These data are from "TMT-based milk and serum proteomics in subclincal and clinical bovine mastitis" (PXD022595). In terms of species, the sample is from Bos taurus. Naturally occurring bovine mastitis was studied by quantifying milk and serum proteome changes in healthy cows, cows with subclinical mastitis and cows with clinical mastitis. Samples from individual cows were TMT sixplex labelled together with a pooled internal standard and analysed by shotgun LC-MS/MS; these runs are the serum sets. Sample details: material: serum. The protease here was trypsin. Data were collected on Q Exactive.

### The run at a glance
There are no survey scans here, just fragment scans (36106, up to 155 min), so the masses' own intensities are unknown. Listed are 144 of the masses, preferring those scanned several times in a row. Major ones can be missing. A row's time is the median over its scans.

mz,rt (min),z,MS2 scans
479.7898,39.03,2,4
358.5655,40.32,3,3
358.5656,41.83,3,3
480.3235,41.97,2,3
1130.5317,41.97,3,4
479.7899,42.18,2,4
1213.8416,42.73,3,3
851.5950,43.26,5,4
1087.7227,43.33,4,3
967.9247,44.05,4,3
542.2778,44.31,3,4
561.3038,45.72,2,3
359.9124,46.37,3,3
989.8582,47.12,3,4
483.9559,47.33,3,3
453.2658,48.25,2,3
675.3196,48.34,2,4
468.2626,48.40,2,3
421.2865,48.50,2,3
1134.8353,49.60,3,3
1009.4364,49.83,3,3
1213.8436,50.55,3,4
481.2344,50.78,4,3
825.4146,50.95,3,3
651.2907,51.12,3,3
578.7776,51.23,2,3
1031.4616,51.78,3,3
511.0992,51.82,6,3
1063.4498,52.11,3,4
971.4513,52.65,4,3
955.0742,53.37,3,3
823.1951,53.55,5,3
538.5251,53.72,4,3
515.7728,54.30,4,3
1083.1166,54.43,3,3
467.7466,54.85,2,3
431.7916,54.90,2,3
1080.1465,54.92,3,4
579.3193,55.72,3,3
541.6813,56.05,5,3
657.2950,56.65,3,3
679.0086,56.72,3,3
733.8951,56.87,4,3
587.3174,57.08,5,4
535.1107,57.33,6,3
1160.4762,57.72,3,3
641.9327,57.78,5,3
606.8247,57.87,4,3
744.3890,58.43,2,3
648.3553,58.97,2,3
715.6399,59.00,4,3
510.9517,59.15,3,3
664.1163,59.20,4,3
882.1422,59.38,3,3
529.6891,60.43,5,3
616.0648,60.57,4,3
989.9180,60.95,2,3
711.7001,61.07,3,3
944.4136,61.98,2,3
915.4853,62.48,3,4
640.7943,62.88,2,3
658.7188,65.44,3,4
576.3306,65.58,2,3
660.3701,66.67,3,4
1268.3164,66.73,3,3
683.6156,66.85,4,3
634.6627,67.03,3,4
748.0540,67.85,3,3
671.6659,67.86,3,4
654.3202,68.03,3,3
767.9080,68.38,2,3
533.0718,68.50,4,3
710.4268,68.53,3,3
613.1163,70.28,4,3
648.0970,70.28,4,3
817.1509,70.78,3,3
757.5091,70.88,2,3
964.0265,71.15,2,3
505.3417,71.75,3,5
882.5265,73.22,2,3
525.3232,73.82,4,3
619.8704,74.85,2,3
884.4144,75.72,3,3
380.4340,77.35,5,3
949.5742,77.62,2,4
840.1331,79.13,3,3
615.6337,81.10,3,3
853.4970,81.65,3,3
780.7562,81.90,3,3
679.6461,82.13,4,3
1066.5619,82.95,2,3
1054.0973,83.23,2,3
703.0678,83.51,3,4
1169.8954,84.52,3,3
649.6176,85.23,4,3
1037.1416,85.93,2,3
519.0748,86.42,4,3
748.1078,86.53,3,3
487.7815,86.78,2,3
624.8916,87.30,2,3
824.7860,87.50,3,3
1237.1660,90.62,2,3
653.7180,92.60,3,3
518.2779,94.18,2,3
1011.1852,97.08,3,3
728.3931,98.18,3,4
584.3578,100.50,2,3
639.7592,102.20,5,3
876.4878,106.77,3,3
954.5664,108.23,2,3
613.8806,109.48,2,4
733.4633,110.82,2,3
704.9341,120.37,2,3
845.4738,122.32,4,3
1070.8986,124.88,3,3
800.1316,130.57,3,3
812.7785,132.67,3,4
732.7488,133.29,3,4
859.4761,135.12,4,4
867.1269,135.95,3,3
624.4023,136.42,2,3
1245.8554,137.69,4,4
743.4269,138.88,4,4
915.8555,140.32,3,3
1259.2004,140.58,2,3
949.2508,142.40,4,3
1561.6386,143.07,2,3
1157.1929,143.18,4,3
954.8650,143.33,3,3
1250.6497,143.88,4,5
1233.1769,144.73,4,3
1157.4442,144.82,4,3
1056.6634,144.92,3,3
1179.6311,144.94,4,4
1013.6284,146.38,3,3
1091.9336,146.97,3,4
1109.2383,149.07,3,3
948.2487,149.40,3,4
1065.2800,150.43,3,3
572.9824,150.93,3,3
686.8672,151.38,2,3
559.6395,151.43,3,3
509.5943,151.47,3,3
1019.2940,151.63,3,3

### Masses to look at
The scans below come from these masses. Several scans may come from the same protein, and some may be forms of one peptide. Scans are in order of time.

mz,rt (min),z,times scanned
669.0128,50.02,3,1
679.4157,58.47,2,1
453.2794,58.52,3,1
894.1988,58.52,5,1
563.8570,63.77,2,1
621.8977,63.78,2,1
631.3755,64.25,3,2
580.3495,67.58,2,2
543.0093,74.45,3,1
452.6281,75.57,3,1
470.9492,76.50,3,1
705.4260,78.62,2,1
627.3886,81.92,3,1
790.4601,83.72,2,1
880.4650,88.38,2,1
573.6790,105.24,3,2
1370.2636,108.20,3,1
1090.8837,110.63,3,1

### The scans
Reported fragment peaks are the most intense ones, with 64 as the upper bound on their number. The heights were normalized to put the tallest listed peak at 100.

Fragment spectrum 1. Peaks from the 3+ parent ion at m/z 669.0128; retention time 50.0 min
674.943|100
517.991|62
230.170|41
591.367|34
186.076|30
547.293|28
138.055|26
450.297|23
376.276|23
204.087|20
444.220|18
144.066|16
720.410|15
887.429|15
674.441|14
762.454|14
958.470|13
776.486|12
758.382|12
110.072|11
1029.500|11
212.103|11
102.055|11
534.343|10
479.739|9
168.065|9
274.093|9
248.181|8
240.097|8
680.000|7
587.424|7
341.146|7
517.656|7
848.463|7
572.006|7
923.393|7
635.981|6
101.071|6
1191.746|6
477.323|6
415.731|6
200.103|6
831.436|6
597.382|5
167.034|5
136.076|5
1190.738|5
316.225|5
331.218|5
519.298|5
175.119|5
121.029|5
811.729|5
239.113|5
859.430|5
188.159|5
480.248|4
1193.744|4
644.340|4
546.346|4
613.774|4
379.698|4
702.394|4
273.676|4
Proposed sequence: (tmt)-TSEPNEAAQQEGGTK(tmt)
Match confidence: 0.99
Protein: N-acetylglucosamine-1-phosphotransferase subunit gamma (GNPTG, Q58CS8)
Explained peaks:
230.170  cleaved tag
591.367  y4
547.293  b3
376.276  y1
720.410  y5
887.429  b6
958.470  b7
758.382  b5
1029.500  b8
102.055  immonium E
534.343  y3
341.146  int EPN
848.463  y6
101.071  immonium Q
477.323  y2
415.731  y6-H2O++
831.436  y6-NH3
331.218  b1
519.298  a3
859.430  a6
480.248  y7-NH3++
644.340  b4
702.394  y5-H2O

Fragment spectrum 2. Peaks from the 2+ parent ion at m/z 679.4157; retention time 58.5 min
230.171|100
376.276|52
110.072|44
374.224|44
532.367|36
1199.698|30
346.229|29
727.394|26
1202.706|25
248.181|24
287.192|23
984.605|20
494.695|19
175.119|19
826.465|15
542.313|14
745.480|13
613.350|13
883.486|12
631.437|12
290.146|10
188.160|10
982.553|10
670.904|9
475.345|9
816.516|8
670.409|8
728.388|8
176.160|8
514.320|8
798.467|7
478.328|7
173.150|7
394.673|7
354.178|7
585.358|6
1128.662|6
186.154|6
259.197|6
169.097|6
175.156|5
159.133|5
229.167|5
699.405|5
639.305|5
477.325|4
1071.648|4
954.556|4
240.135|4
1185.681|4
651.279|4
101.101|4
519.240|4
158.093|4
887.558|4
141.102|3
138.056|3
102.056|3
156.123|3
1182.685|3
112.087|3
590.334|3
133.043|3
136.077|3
Proposed sequence: (tmt)-GSPAANVGVK(tmt)
Match confidence: 0.99
Protein: Transthyretin (TTR, O46375)
Explained peaks:
230.171  cleaved tag
376.276  y1
374.224  b2
532.367  y3
346.229  a2
727.394  b6
287.192  b1
984.605  y8
826.465  b7
542.313  b4
745.480  y5
613.350  b5
883.486  b8
631.437  y4
982.553  b9
670.904  parent-NH3++
475.345  y2
816.516  y6
670.409  parent-H2O++
514.320  a4
798.467  a7
354.178  int PAAN
585.358  a5
259.197  a1
169.097  int PA
954.556  a9
240.135  int PAA
887.558  y7
141.102  int PA-CO

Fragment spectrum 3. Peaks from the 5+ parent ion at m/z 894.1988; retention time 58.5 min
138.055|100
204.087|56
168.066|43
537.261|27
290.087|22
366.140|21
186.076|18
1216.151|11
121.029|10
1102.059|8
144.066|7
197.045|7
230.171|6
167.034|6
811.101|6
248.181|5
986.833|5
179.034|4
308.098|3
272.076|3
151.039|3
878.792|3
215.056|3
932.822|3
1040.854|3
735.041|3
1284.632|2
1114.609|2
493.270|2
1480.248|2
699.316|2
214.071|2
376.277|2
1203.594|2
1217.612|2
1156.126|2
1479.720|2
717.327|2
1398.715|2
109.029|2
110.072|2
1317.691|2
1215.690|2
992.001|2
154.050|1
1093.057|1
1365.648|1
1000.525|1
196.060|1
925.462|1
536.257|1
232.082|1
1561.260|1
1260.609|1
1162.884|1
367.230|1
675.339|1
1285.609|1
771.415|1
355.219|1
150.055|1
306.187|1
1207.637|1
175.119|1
Proposed sequence: (tmt)-HTEQAEFHVSDNK(tmt) with an N-glycan of about 2467 Da, composition not settled
Match confidence: 0.90
Protein: Serpin A3-1 (SERPINA3-1, Q9TTE1) (or a close relative)
Explained peaks:
138.055  HexNAc fragment oxonium
204.087  HexNAc oxonium
168.066  HexNAc-2H2O oxonium
366.140  HexHexNAc oxonium
186.076  HexNAc-H2O oxonium
1102.059  Y1++
144.066  HexNAc fragment oxonium
230.171  cleaved tag
735.041  Y1+++
1284.632  Y3++
376.277  y1
1203.594  Y2++
110.072  immonium H
1365.648  Y4++
1000.525  Y0++
925.462  b6
367.230  b1
675.339  y4-NH3

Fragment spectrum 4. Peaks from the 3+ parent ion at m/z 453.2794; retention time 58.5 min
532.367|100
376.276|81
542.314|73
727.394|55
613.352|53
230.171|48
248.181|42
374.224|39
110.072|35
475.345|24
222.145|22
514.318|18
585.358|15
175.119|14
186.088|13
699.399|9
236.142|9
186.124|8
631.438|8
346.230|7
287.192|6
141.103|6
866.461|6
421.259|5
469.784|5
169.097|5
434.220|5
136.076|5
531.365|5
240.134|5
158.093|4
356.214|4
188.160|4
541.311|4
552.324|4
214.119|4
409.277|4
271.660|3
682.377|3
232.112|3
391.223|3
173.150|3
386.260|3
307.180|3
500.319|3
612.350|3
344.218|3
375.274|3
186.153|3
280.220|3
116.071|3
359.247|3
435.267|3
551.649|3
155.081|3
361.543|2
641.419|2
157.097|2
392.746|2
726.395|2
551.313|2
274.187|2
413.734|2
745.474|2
Same neutral mass as scan 2, in a different charge state and at about the same time. The peaks in common include that scan's b4, b5, b6, y1, y2, y3, y4 and y5.
Proposed sequence: (tmt)-GSPAANVGVK(tmt)
Match confidence: 0.99
Protein: Transthyretin (TTR, O46375)
Explained peaks:
532.367  y3
376.276  y1
542.314  b4
727.394  b6
613.352  b5
230.171  cleaved tag
374.224  b2
475.345  y2
514.318  a4
585.358  a5
186.088  int AN
699.399  a6
186.124  int NV-CO
631.438  y4
346.230  a2
287.192  b1
141.103  int PA-CO
866.461  b8-NH3
169.097  int PA
240.134  int PAA
158.093  int AN-CO
356.214  b2-H2O
214.119  int NV
359.247  y1-NH3
157.097  int VG
745.474  y5

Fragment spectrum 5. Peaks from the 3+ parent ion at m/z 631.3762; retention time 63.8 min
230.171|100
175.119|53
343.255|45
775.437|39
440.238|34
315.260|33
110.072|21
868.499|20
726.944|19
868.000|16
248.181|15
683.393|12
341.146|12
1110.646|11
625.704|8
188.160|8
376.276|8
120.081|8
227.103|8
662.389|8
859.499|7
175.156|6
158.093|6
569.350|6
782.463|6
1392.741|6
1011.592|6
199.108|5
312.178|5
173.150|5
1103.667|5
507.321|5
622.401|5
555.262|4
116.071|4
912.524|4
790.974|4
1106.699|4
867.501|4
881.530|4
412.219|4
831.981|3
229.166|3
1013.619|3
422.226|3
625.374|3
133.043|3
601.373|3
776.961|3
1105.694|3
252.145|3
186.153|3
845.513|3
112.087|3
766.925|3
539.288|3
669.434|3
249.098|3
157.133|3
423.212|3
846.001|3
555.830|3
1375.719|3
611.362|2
Proposed sequence: (tmt)-LPENVVVK(tmt)DQHR
Match confidence: 0.99
Protein: Serpin A3-1 (SERPINA3-1, Q9TTE1) (or a close relative)
Explained peaks:
230.171  cleaved tag
175.119  y1
343.255  b1
775.437  y11++
440.238  y3
315.260  a1
110.072  immonium H
726.944  b9++
683.393  b4
341.146  int PEN
625.704  parent-NH3+++
227.103  int PE
662.389  y9++
859.499  b11++
158.093  y1-NH3
569.350  b3
782.463  b5
1011.592  y6
199.108  int PE-CO
312.178  y2
555.262  y4
912.524  y5
790.974  b10++
881.530  b6
422.226  y3-H2O
625.374  parent-H2O+++
112.087  immonium R-NH3
766.925  y11-NH3++
669.434  b8++
423.212  y3-NH3
555.830  y7++

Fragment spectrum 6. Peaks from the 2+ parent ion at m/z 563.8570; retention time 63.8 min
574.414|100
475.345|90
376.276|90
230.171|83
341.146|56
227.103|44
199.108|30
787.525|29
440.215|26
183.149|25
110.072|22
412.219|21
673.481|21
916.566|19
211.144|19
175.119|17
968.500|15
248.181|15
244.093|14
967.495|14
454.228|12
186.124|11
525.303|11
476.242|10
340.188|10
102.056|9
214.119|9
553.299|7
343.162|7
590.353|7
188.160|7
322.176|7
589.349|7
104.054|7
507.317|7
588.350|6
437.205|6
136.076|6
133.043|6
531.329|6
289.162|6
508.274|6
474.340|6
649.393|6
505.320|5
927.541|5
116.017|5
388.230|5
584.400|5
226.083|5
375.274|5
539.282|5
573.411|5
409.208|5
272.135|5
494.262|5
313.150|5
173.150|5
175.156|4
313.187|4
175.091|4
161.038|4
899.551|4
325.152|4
Proposed sequence: LPENVVVK(tmt)
Match confidence: 0.99
Protein: Serpin A3-1 (SERPINA3-1, Q9TTE1) (or a close relative)
Explained peaks:
574.414  y3
475.345  y2
376.276  y1
230.171  cleaved tag
341.146  int PEN
227.103  int PE
199.108  int PE-CO
787.525  y5
440.215  int PENV
183.149  a2
673.481  y4
916.566  y6
211.144  b2
244.093  int EN
454.228  b4
186.124  int NV-CO
525.303  a5
340.188  b3
102.056  immonium E
214.119  int NV
553.299  b5
343.162  int ENV
322.176  b3-H2O
507.317  y7++
437.205  b4-NH3
226.083  int EN-H2O
539.282  int PENVV
313.187  int NVV
325.152  int ENV-H2O

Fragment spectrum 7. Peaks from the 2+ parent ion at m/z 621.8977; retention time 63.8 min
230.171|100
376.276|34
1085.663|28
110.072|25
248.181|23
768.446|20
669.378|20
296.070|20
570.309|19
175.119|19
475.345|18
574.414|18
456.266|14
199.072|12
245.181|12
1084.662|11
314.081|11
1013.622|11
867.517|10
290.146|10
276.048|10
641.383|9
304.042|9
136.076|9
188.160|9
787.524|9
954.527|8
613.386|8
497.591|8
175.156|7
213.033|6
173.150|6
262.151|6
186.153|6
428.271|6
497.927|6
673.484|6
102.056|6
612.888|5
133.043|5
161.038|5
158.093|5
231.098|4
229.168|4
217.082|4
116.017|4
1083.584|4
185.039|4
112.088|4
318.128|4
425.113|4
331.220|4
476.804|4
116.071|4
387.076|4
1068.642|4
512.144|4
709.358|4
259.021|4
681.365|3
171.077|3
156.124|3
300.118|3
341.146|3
Against scan 6, this peptide measures about 116.08 Da heavier. Shared peaks include scan 6's y1, y2, y3, y4 and y5. Moved by the same mass: scan 6's b3 to 456.266 (b2 here), b4 to 570.309 (b3 here), b5 to 669.378 (b4 here).
Proposed sequence: (tmt)-PENVVVK(tmt)
Match confidence: 0.98
Protein: Serpin A3-1 (SERPINA3-1, Q9TTE1) (or a close relative)
Explained peaks:
230.171  cleaved tag
376.276  y1
768.446  b5
669.378  b4
570.309  b3
475.345  y2
574.414  y3
456.266  b2
867.517  b6
641.383  a4
787.524  y5
613.386  parent-NH3++
428.271  a2
673.484  y4
102.056  immonium E
612.888  parent-H2O++

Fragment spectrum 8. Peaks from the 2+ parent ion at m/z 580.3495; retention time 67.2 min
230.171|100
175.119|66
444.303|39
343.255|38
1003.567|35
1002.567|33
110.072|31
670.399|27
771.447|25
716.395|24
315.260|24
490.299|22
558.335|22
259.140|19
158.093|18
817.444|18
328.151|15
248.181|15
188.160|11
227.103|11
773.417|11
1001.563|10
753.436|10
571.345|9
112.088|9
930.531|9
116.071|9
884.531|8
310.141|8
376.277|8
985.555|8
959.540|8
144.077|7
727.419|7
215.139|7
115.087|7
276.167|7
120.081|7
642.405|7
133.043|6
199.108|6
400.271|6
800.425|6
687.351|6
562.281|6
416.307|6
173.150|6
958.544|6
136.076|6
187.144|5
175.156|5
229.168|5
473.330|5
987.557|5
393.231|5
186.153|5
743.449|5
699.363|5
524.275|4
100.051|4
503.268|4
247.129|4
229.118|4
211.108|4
Proposed sequence: (tmt)-LTPETLTR
Match confidence: 0.99
Protein: Serpin A3-1 (SERPINA3-1, Q9TTE1) (or a close relative)
Explained peaks:
230.171  cleaved tag
175.119  y1
444.303  b2
343.255  b1
670.399  b4
771.447  b5
716.395  y6
315.260  a1
490.299  y4
259.140  y2-NH3
158.093  y1-NH3
817.444  y7
328.151  int TPE
227.103  int PE
753.436  b5-H2O
571.345  parent-H2O++
112.088  immonium R-NH3
884.531  b6
310.141  int TPE-H2O
215.139  int TL
276.167  y2
642.405  a4
199.108  int TP
416.307  a2
187.144  int TL-CO
743.449  a5
699.363  y6-NH3

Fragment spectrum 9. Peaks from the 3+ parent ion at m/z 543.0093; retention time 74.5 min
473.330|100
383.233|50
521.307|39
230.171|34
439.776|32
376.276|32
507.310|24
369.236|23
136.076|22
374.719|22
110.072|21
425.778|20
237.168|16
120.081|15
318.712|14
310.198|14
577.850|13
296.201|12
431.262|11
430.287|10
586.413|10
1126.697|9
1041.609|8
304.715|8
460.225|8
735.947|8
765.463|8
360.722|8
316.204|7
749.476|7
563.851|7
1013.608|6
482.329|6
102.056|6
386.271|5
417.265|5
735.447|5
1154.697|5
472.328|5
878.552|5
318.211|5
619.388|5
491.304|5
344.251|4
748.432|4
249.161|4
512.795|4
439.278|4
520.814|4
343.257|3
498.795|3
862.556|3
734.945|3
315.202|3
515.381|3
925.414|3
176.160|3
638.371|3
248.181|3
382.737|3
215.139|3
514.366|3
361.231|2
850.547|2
Proposed sequence: (tmt)-RIHELYLPK(tmt)
Match confidence: 0.99
Protein: Serpin A3-1 (SERPINA3-1, Q9TTE1) (or a close relative)
Explained peaks:
473.330  y2
383.233  b4++
521.307  b6++
230.171  cleaved tag
439.776  b5++
376.276  y1
136.076  immonium Y
374.719  b4-NH3++
110.072  immonium H
237.168  y2++
318.712  b3++
310.198  b3-NH3++
577.850  b7++
431.262  b5-NH3++
586.413  y3
1126.697  a7
1041.609  b6
765.463  b4
749.476  y4
1013.608  a6
482.329  b2-NH3
102.056  immonium E
386.271  b1
1154.697  b7
878.552  b5
619.388  b3-NH3
748.432  b4-NH3
512.795  b6-NH3++
862.556  y5
850.547  a5

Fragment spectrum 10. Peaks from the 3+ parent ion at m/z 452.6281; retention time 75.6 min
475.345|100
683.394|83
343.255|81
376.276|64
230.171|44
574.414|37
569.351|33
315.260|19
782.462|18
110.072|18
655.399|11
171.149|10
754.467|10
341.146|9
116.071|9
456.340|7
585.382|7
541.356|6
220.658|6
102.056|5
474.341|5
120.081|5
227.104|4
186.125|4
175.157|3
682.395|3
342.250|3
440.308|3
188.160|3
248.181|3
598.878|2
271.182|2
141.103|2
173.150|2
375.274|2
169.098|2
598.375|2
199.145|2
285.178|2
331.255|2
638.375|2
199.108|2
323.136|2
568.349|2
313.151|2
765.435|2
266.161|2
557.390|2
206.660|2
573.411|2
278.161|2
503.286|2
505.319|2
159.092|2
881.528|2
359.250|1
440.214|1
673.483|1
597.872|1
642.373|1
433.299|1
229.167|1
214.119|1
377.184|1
Against scan 6, this peptide measures about 229.16 Da heavier. Shared peaks include scan 6's y1, y2, y3 and y4. Shifted by that mass: that scan's b2 to 440.308, b3 to 569.351, b4 to 683.394, b5 to 782.462.
Proposed sequence: (tmt)-LPENVVVK(tmt)
Match confidence: 0.99
Protein: Serpin A3-1 (SERPINA3-1, Q9TTE1) (or a close relative)
Explained peaks:
475.345  y2
683.394  b4
343.255  b1
376.276  y1
230.171  cleaved tag
574.414  y3
569.351  b3
315.260  a1
782.462  b5
655.399  a4
171.149  int VV-CO
754.467  a5
341.146  int PEN
541.356  a3
102.056  immonium E
227.104  int PE
186.125  int NV-CO
440.308  b2
199.145  int VV
199.108  int PE-CO
323.136  int PEN-H2O
765.435  b5-NH3
557.390  y3-NH3
881.528  b6
359.250  y1-NH3
440.214  int PENV
673.483  y4
214.119  int NV

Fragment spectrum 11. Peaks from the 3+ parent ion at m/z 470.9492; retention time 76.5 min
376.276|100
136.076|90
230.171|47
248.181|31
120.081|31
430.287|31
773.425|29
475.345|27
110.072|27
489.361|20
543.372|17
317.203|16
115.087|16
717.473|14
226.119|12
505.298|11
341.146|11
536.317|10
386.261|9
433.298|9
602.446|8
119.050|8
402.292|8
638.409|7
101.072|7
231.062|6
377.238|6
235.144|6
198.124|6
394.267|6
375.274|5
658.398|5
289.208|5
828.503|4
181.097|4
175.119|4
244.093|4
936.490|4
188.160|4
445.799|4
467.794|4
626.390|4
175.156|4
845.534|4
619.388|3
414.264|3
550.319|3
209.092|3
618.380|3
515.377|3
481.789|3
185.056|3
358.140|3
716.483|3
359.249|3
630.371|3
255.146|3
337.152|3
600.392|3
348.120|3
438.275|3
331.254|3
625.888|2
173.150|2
Proposed sequence: (tmt)-SLIN(deam)DYVK(tmt)
Match confidence: 0.99
Protein: Serpin A3-1 (SERPINA3-1, Q9TTE1) (or a close relative)
Explained peaks:
376.276  y1
136.076  immonium Y
230.171  cleaved tag
430.287  b2
773.425  b5
475.345  y2
543.372  b3
317.203  b1
402.292  a2
638.409  y3
231.062  int N(deam)D
658.398  b4
289.208  a1
936.490  b6
515.377  a3
359.249  y1-NH3

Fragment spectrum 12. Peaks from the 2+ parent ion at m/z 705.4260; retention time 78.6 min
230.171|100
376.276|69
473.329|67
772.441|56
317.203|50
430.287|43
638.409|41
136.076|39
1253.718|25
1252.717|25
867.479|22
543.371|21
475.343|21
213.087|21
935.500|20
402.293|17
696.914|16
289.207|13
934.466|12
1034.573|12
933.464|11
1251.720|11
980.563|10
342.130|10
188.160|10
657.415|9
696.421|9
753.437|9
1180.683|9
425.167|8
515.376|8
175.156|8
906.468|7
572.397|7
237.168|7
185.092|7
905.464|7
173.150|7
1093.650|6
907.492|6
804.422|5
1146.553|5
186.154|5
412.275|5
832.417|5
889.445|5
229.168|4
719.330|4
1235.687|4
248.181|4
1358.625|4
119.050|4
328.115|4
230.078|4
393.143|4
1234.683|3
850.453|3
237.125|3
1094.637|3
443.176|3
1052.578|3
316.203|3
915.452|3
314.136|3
Against scan 11, the neutral mass is about 0.99 Da lighter. The peaks in common include that scan's b1, b2, b3, y1, y2 and y3. Moved by the same mass: that scan's b4 to 657.415, b5 to 772.441, b6 to 935.500.
Proposed sequence: (tmt)-SLINDYVK(tmt)
Match confidence: 0.99
Protein: Serpin A3-1 (SERPINA3-1, Q9TTE1) (or a close relative)
Explained peaks:
230.171  cleaved tag
376.276  y1
772.441  b5
317.203  b1
430.287  b2
638.409  y3
136.076  immonium Y
867.479  y5
543.371  b3
475.343  y2
935.500  b6
402.293  a2
696.914  parent-NH3++
289.207  a1
1034.573  b7
980.563  y6
657.415  b4
696.421  parent-H2O++
753.437  y4
515.376  a3
1093.650  y7
412.275  b2-H2O
230.078  int ND
393.143  int NDY
850.453  y5-NH3

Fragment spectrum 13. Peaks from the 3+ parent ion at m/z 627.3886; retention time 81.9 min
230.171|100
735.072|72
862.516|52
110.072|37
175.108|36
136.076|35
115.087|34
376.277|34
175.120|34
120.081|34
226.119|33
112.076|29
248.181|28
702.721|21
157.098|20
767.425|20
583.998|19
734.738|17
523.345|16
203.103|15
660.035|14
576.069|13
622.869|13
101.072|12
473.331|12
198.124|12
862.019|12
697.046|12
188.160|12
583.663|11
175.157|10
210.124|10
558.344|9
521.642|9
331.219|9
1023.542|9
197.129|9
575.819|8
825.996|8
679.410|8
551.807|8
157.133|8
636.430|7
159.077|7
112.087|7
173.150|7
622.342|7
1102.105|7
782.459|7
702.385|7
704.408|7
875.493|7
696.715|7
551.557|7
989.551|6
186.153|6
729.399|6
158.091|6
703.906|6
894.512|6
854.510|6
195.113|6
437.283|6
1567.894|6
Proposed sequence: (tmt)-TQGK(tmt)IEELFK(tmt)
Match confidence: 0.90
Protein: Serpin A3-1 (SERPINA3-1, Q9TTE1) (or a close relative)
Explained peaks:
230.171  cleaved tag
376.277  y1
120.081  immonium F
523.345  y2
622.869  b7++
101.072  immonium Q
558.344  b6++
331.219  b1
679.410  b8++
636.430  y3
894.512  y5
437.283  b4++

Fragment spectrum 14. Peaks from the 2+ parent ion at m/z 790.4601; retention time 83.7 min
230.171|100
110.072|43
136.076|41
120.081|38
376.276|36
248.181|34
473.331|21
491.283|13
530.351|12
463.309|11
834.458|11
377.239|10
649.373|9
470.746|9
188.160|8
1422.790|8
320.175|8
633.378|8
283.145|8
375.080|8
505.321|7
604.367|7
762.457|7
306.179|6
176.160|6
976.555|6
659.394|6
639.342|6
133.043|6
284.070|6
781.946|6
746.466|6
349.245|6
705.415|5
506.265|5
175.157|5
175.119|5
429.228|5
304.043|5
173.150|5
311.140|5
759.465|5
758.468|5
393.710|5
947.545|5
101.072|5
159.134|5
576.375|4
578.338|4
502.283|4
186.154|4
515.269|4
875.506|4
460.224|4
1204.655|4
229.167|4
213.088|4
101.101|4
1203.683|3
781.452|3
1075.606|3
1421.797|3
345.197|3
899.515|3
Proposed sequence: (tmt)-FNLTEIQEK(tmt)
Match confidence: 0.99
Protein: Serpin A3-1 (SERPINA3-1, Q9TTE1) (or a close relative)
Explained peaks:
230.171  cleaved tag
120.081  immonium F
376.276  y1
491.283  b2
834.458  b5
377.239  b1
633.378  y3
505.321  y2
604.367  b3
976.555  y6
781.946  parent-NH3++
746.466  y4
349.245  a1
705.415  b4
947.545  b6
101.072  immonium Q
576.375  a3
875.506  y5
1204.655  b8
1203.683  y8
781.452  parent-H2O++
1075.606  b7
Apparently also in the isolation window: (tmt)-ANSHFATAFYQHLADSK(tmt), 3+, precursor 789.42. Ions: y2 463.309, b3 502.283, y3 578.338, b4 639.342, y4 649.373, y5 762.457, y6 899.515

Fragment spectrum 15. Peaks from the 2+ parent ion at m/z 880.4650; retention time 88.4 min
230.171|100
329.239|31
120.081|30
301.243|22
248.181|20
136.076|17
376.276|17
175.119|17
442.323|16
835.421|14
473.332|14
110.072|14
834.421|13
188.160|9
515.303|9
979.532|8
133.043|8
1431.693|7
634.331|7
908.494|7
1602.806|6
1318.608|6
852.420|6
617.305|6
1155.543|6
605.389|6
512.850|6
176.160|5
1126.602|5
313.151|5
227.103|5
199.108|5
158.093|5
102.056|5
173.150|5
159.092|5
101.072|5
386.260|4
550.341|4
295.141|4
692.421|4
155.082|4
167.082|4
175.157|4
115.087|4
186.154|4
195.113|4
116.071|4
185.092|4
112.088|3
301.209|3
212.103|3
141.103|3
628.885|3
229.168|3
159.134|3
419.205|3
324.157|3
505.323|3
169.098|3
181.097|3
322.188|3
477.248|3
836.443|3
Proposed sequence: (tmt)-VLYSSEAFPTNFR
Match confidence: 0.99
Protein: Serpin A3-1 (SERPINA3-1, Q9TTE1) (or a close relative)
Explained peaks:
230.171  cleaved tag
329.239  b1
120.081  immonium F
301.243  a1
136.076  immonium Y
175.119  y1
442.323  b2
835.421  y7-H2O 13C
834.421  y7-H2O
979.532  b7
1431.693  y12
634.331  y5
908.494  b6
1318.608  y11
617.305  y5-NH3
1155.543  y10
605.389  b3
1126.602  b8
313.151  int PTN
199.108  int PT
158.093  y1-NH3
102.056  immonium E
295.141  int PTN-H2O
692.421  b4
112.088  immonium R-NH3
419.205  y3-NH3
181.097  int PT-H2O
322.188  y2

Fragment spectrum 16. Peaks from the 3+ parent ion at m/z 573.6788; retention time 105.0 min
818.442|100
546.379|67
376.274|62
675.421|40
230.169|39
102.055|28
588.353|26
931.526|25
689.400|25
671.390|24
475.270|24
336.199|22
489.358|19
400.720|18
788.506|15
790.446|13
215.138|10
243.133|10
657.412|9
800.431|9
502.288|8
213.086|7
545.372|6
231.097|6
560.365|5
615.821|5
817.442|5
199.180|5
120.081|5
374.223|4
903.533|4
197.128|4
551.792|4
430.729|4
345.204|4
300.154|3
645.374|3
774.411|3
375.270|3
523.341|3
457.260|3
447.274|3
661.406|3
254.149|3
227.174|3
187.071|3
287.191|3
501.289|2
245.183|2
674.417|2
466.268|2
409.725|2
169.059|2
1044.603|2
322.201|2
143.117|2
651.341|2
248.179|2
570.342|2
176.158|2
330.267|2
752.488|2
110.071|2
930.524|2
Proposed sequence: (tmt)-GSTLTEILEGLK(tmt)
Match confidence: 0.90
Protein: Serpin A3-1 (SERPINA3-1, Q9TTE1) (or a close relative)
Explained peaks:
818.442  b6
546.379  y3
376.274  y1
675.421  y4
230.169  cleaved tag
102.055  immonium E
588.353  b4
931.526  b7
689.400  b5
671.390  b5-H2O
475.270  b3
489.358  y2
788.506  y5
790.446  a6
215.138  int TL
243.133  int EI
657.412  y4-H2O
800.431  b6-H2O
213.086  int TE-H2O
231.097  int TE
199.180  int IL-CO
374.223  b2
903.533  a7
197.128  int TL-H2O
300.154  int LEG
457.260  b3-H2O
447.274  a3
661.406  a5
227.174  int IL
187.071  int EG
287.191  b1
245.183  y2++
169.059  int EG-H2O
1044.603  b8
570.342  b4-H2O

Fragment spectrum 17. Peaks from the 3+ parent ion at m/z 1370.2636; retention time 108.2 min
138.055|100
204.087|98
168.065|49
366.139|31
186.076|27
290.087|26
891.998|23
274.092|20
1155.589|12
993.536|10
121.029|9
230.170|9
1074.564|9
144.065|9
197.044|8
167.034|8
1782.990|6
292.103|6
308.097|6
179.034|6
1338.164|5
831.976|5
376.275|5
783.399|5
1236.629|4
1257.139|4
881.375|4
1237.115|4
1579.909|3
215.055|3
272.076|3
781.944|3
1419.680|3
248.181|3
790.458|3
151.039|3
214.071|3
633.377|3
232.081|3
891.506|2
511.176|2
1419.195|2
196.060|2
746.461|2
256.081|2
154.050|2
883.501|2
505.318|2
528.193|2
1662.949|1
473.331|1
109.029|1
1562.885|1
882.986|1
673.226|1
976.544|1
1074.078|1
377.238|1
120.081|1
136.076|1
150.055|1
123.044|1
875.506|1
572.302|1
Proposed sequence: (tmt)-FN(HexNAc4Hex5NeuAc1NeuGc2)LTEIQEK(tmt) picked at isotope +1
Match confidence: 0.90
Protein: Serpin A3-1 (SERPINA3-1, Q9TTE1) (or a close relative)
Explained peaks:
138.055  HexNAc fragment oxonium
204.087  HexNAc oxonium
168.065  HexNAc-2H2O oxonium
366.139  HexHexNAc oxonium
186.076  HexNAc-H2O oxonium
290.087  NeuGc-H2O oxonium
891.998  Y1++
274.092  NeuAc-H2O oxonium
1155.589  Y4++
993.536  Y2++
230.170  cleaved tag
1074.564  Y3++
144.065  HexNAc fragment oxonium
1782.990  Y1
292.103  NeuAc oxonium
308.097  NeuGc oxonium
376.275  y1
1579.909  Y0
790.458  Y0++
633.377  y3
746.461  y4
505.318  y2
528.193  Hex2HexNAc oxonium
976.544  y6
377.238  b1
120.081  immonium F
875.506  y5

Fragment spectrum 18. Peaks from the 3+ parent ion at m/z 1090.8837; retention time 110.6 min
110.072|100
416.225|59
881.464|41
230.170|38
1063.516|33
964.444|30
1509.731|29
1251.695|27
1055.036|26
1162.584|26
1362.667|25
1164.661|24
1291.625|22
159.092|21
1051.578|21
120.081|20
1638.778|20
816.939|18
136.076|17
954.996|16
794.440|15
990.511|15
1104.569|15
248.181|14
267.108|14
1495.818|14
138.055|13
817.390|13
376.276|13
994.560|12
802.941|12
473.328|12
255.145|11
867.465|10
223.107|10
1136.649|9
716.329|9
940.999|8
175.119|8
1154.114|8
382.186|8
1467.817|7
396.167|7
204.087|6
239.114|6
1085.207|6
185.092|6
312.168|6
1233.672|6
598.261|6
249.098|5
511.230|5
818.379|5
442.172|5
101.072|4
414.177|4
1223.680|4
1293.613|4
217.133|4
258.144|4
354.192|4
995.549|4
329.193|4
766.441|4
Proposed sequence: SYWK(tmt)SLGISPFHEFAEVVFTANDSGPR
Match confidence: 0.99
Protein: Transthyretin (TTR, O46375)
Explained peaks:
110.072  immonium H
416.225  y4
881.464  b5
230.170  cleaved tag
1063.516  y10
964.444  y9
1509.731  y14
1251.695  b9
1055.036  b16++
1162.584  y11
1362.667  y13
1164.661  b8
1291.625  y12
159.092  immonium W
1051.578  b7
120.081  immonium F
1638.778  y15
816.939  b12++
136.076  immonium Y
954.996  b14++
794.440  b4
990.511  b15++
1104.569  b17++
267.108  int HE
1495.818  b11
994.560  b6
255.145  y2-NH3
223.107  a2
716.329  y7
175.119  y1
1154.114  b18++
382.186  int PFH
1467.817  a11
396.167  int FHE-H2O
239.114  int HE-CO
1085.207  parent-NH3+++
185.092  int SP
312.168  y3-NH3
1233.672  b9-H2O
249.098  int HE-H2O
511.230  int PFHE
414.177  int FHE
258.144  int SLG
329.193  y3
766.441  a4

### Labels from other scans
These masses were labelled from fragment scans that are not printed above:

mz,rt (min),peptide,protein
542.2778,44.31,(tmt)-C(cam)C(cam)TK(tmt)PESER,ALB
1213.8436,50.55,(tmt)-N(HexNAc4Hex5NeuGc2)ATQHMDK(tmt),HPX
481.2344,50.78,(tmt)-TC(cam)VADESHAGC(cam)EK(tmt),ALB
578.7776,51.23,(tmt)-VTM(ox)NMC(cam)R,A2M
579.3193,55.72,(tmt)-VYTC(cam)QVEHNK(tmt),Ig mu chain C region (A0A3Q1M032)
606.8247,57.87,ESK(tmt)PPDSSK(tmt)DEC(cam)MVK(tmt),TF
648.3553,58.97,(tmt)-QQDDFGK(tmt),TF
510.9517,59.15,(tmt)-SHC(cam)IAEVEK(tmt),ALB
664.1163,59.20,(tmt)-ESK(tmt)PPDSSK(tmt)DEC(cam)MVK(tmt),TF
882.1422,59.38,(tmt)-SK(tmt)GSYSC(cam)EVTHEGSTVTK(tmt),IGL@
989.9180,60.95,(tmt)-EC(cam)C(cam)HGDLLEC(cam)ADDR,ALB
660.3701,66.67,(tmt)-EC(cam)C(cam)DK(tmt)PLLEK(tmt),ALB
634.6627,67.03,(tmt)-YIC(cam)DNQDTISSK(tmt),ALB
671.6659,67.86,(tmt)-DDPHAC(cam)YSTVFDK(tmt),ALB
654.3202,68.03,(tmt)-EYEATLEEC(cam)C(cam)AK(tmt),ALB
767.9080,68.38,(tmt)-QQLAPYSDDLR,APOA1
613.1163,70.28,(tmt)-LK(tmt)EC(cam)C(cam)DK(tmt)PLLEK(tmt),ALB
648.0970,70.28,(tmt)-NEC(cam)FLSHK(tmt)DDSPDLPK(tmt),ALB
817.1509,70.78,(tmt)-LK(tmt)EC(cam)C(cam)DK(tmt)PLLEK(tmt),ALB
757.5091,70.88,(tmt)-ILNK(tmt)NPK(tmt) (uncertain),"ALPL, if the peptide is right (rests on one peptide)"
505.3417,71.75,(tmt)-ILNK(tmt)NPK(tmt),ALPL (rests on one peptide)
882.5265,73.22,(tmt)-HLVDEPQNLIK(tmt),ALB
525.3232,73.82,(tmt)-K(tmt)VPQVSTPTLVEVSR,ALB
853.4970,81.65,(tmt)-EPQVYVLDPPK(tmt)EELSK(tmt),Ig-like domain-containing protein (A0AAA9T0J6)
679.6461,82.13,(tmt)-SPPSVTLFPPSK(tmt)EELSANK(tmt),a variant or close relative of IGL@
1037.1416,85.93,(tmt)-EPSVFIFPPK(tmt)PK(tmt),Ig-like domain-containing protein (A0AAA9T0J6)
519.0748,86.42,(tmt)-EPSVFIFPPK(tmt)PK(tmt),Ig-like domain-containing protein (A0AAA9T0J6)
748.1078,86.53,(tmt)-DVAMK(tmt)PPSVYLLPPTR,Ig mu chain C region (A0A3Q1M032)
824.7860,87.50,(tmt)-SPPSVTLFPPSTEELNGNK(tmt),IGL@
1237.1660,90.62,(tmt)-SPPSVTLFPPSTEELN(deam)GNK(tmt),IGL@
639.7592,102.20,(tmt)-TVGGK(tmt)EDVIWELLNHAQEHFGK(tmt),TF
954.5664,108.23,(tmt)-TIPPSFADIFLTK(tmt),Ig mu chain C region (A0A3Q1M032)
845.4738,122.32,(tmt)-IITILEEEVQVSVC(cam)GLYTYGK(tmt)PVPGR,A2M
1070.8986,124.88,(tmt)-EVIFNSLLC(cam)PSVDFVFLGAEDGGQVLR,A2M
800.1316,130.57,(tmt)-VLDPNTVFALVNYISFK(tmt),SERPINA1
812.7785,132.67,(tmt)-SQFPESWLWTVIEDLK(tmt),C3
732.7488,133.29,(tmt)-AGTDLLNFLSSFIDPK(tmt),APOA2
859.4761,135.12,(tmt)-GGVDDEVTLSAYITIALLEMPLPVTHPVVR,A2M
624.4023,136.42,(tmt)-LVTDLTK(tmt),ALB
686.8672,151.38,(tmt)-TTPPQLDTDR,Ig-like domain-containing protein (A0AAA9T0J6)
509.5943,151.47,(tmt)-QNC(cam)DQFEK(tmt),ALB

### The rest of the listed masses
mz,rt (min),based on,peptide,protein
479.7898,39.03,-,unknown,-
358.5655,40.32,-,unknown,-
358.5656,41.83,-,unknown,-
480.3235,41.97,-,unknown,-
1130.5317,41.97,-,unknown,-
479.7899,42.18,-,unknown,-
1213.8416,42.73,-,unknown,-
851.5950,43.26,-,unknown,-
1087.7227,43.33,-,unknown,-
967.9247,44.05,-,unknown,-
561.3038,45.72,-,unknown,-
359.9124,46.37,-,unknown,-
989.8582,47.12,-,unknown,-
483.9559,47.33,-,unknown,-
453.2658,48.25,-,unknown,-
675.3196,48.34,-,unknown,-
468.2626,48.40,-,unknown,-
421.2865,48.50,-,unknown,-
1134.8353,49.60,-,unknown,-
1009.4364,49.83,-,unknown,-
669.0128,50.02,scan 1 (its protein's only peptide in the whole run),(tmt)-TSEPNEAAQQEGGTK(tmt),GNPTG (rests on one peptide)
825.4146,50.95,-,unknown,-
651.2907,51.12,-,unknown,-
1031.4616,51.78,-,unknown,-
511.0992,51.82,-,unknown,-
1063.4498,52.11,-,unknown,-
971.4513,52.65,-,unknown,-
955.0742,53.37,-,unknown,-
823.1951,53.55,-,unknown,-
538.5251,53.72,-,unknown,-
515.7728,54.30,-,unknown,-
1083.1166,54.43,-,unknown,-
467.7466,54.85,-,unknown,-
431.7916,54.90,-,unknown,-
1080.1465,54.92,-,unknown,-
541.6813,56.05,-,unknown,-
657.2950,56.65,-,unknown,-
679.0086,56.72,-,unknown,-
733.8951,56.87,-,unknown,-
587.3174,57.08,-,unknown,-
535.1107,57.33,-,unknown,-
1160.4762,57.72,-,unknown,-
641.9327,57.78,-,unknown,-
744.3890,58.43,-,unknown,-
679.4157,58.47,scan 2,(tmt)-GSPAANVGVK(tmt),TTR
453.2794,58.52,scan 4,(tmt)-GSPAANVGVK(tmt),TTR
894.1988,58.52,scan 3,(tmt)-HTEQAEFHVSDNK(tmt) plus an N-glycan near 2467 Da; its composition is open,SERPINA3-1 (or a close relative)
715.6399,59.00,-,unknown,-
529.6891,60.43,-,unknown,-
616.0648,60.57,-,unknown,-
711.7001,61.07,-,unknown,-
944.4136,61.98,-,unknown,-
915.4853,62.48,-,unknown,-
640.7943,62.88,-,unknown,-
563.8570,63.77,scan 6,LPENVVVK(tmt),SERPINA3-1 (or a close relative)
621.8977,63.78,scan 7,(tmt)-PENVVVK(tmt),SERPINA3-1 (or a close relative)
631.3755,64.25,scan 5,(tmt)-LPENVVVK(tmt)DQHR,SERPINA3-1 (or a close relative)
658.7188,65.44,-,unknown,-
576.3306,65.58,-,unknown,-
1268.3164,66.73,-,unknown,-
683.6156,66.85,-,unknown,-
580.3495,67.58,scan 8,(tmt)-LTPETLTR,SERPINA3-1 (or a close relative)
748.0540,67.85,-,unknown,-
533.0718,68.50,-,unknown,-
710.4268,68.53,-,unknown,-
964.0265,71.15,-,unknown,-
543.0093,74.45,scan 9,(tmt)-RIHELYLPK(tmt),SERPINA3-1 (or a close relative)
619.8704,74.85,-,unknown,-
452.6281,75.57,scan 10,(tmt)-LPENVVVK(tmt),SERPINA3-1 (or a close relative)
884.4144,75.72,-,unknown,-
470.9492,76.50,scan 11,(tmt)-SLIN(deam)DYVK(tmt),SERPINA3-1 (or a close relative)
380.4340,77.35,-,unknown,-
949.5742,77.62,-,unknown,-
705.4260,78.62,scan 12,(tmt)-SLINDYVK(tmt),SERPINA3-1 (or a close relative)
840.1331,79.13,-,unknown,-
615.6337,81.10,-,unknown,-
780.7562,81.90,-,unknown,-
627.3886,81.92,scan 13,(tmt)-TQGK(tmt)IEELFK(tmt),SERPINA3-1 (or a close relative)
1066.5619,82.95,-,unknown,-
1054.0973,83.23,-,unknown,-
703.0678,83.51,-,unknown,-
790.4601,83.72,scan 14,(tmt)-FNLTEIQEK(tmt),SERPINA3-1 (or a close relative)
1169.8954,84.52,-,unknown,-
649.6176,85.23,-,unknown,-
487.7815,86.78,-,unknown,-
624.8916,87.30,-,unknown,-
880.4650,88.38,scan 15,(tmt)-VLYSSEAFPTNFR,SERPINA3-1 (or a close relative)
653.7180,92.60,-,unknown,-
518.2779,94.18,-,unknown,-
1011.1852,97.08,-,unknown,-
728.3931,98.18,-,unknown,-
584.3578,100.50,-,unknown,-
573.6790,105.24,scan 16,(tmt)-GSTLTEILEGLK(tmt),SERPINA3-1 (or a close relative)
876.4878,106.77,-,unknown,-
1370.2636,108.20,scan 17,(tmt)-FN(HexNAc4Hex5NeuAc1NeuGc2)LTEIQEK(tmt) picked at isotope +1,SERPINA3-1 (or a close relative)
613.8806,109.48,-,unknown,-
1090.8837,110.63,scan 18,SYWK(tmt)SLGISPFHEFAEVVFTANDSGPR,TTR
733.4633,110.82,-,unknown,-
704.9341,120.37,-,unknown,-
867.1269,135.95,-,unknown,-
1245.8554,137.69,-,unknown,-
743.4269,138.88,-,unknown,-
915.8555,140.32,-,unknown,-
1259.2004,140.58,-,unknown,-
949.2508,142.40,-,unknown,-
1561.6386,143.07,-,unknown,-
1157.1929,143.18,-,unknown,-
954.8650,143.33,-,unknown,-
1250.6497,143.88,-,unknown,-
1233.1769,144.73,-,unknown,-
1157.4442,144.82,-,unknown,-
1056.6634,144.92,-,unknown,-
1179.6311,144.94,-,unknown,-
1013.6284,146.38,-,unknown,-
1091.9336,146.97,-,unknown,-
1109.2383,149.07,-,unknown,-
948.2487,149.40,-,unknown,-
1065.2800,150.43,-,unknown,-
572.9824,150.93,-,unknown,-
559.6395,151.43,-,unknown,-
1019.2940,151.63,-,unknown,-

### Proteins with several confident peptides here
- Scans 2, 4 and 18: 2 peptides of Transthyretin (TTR, O46375). These scans cover residues 42-51 and 97-123 of its 147 residues.
- Scans 3, 5, 6, 7, 8, 9, 10, 11, 12, 13, 14, 15, 16 and 17: 11 peptides of Serpin A3-1 (SERPINA3-1, Q9TTE1). These scans cover residues 25-36, 87-107, 153-165, 172-179, 182-191, 219-231, 284-291 and 300-308 of its 411 residues. Each could also come from a close relative.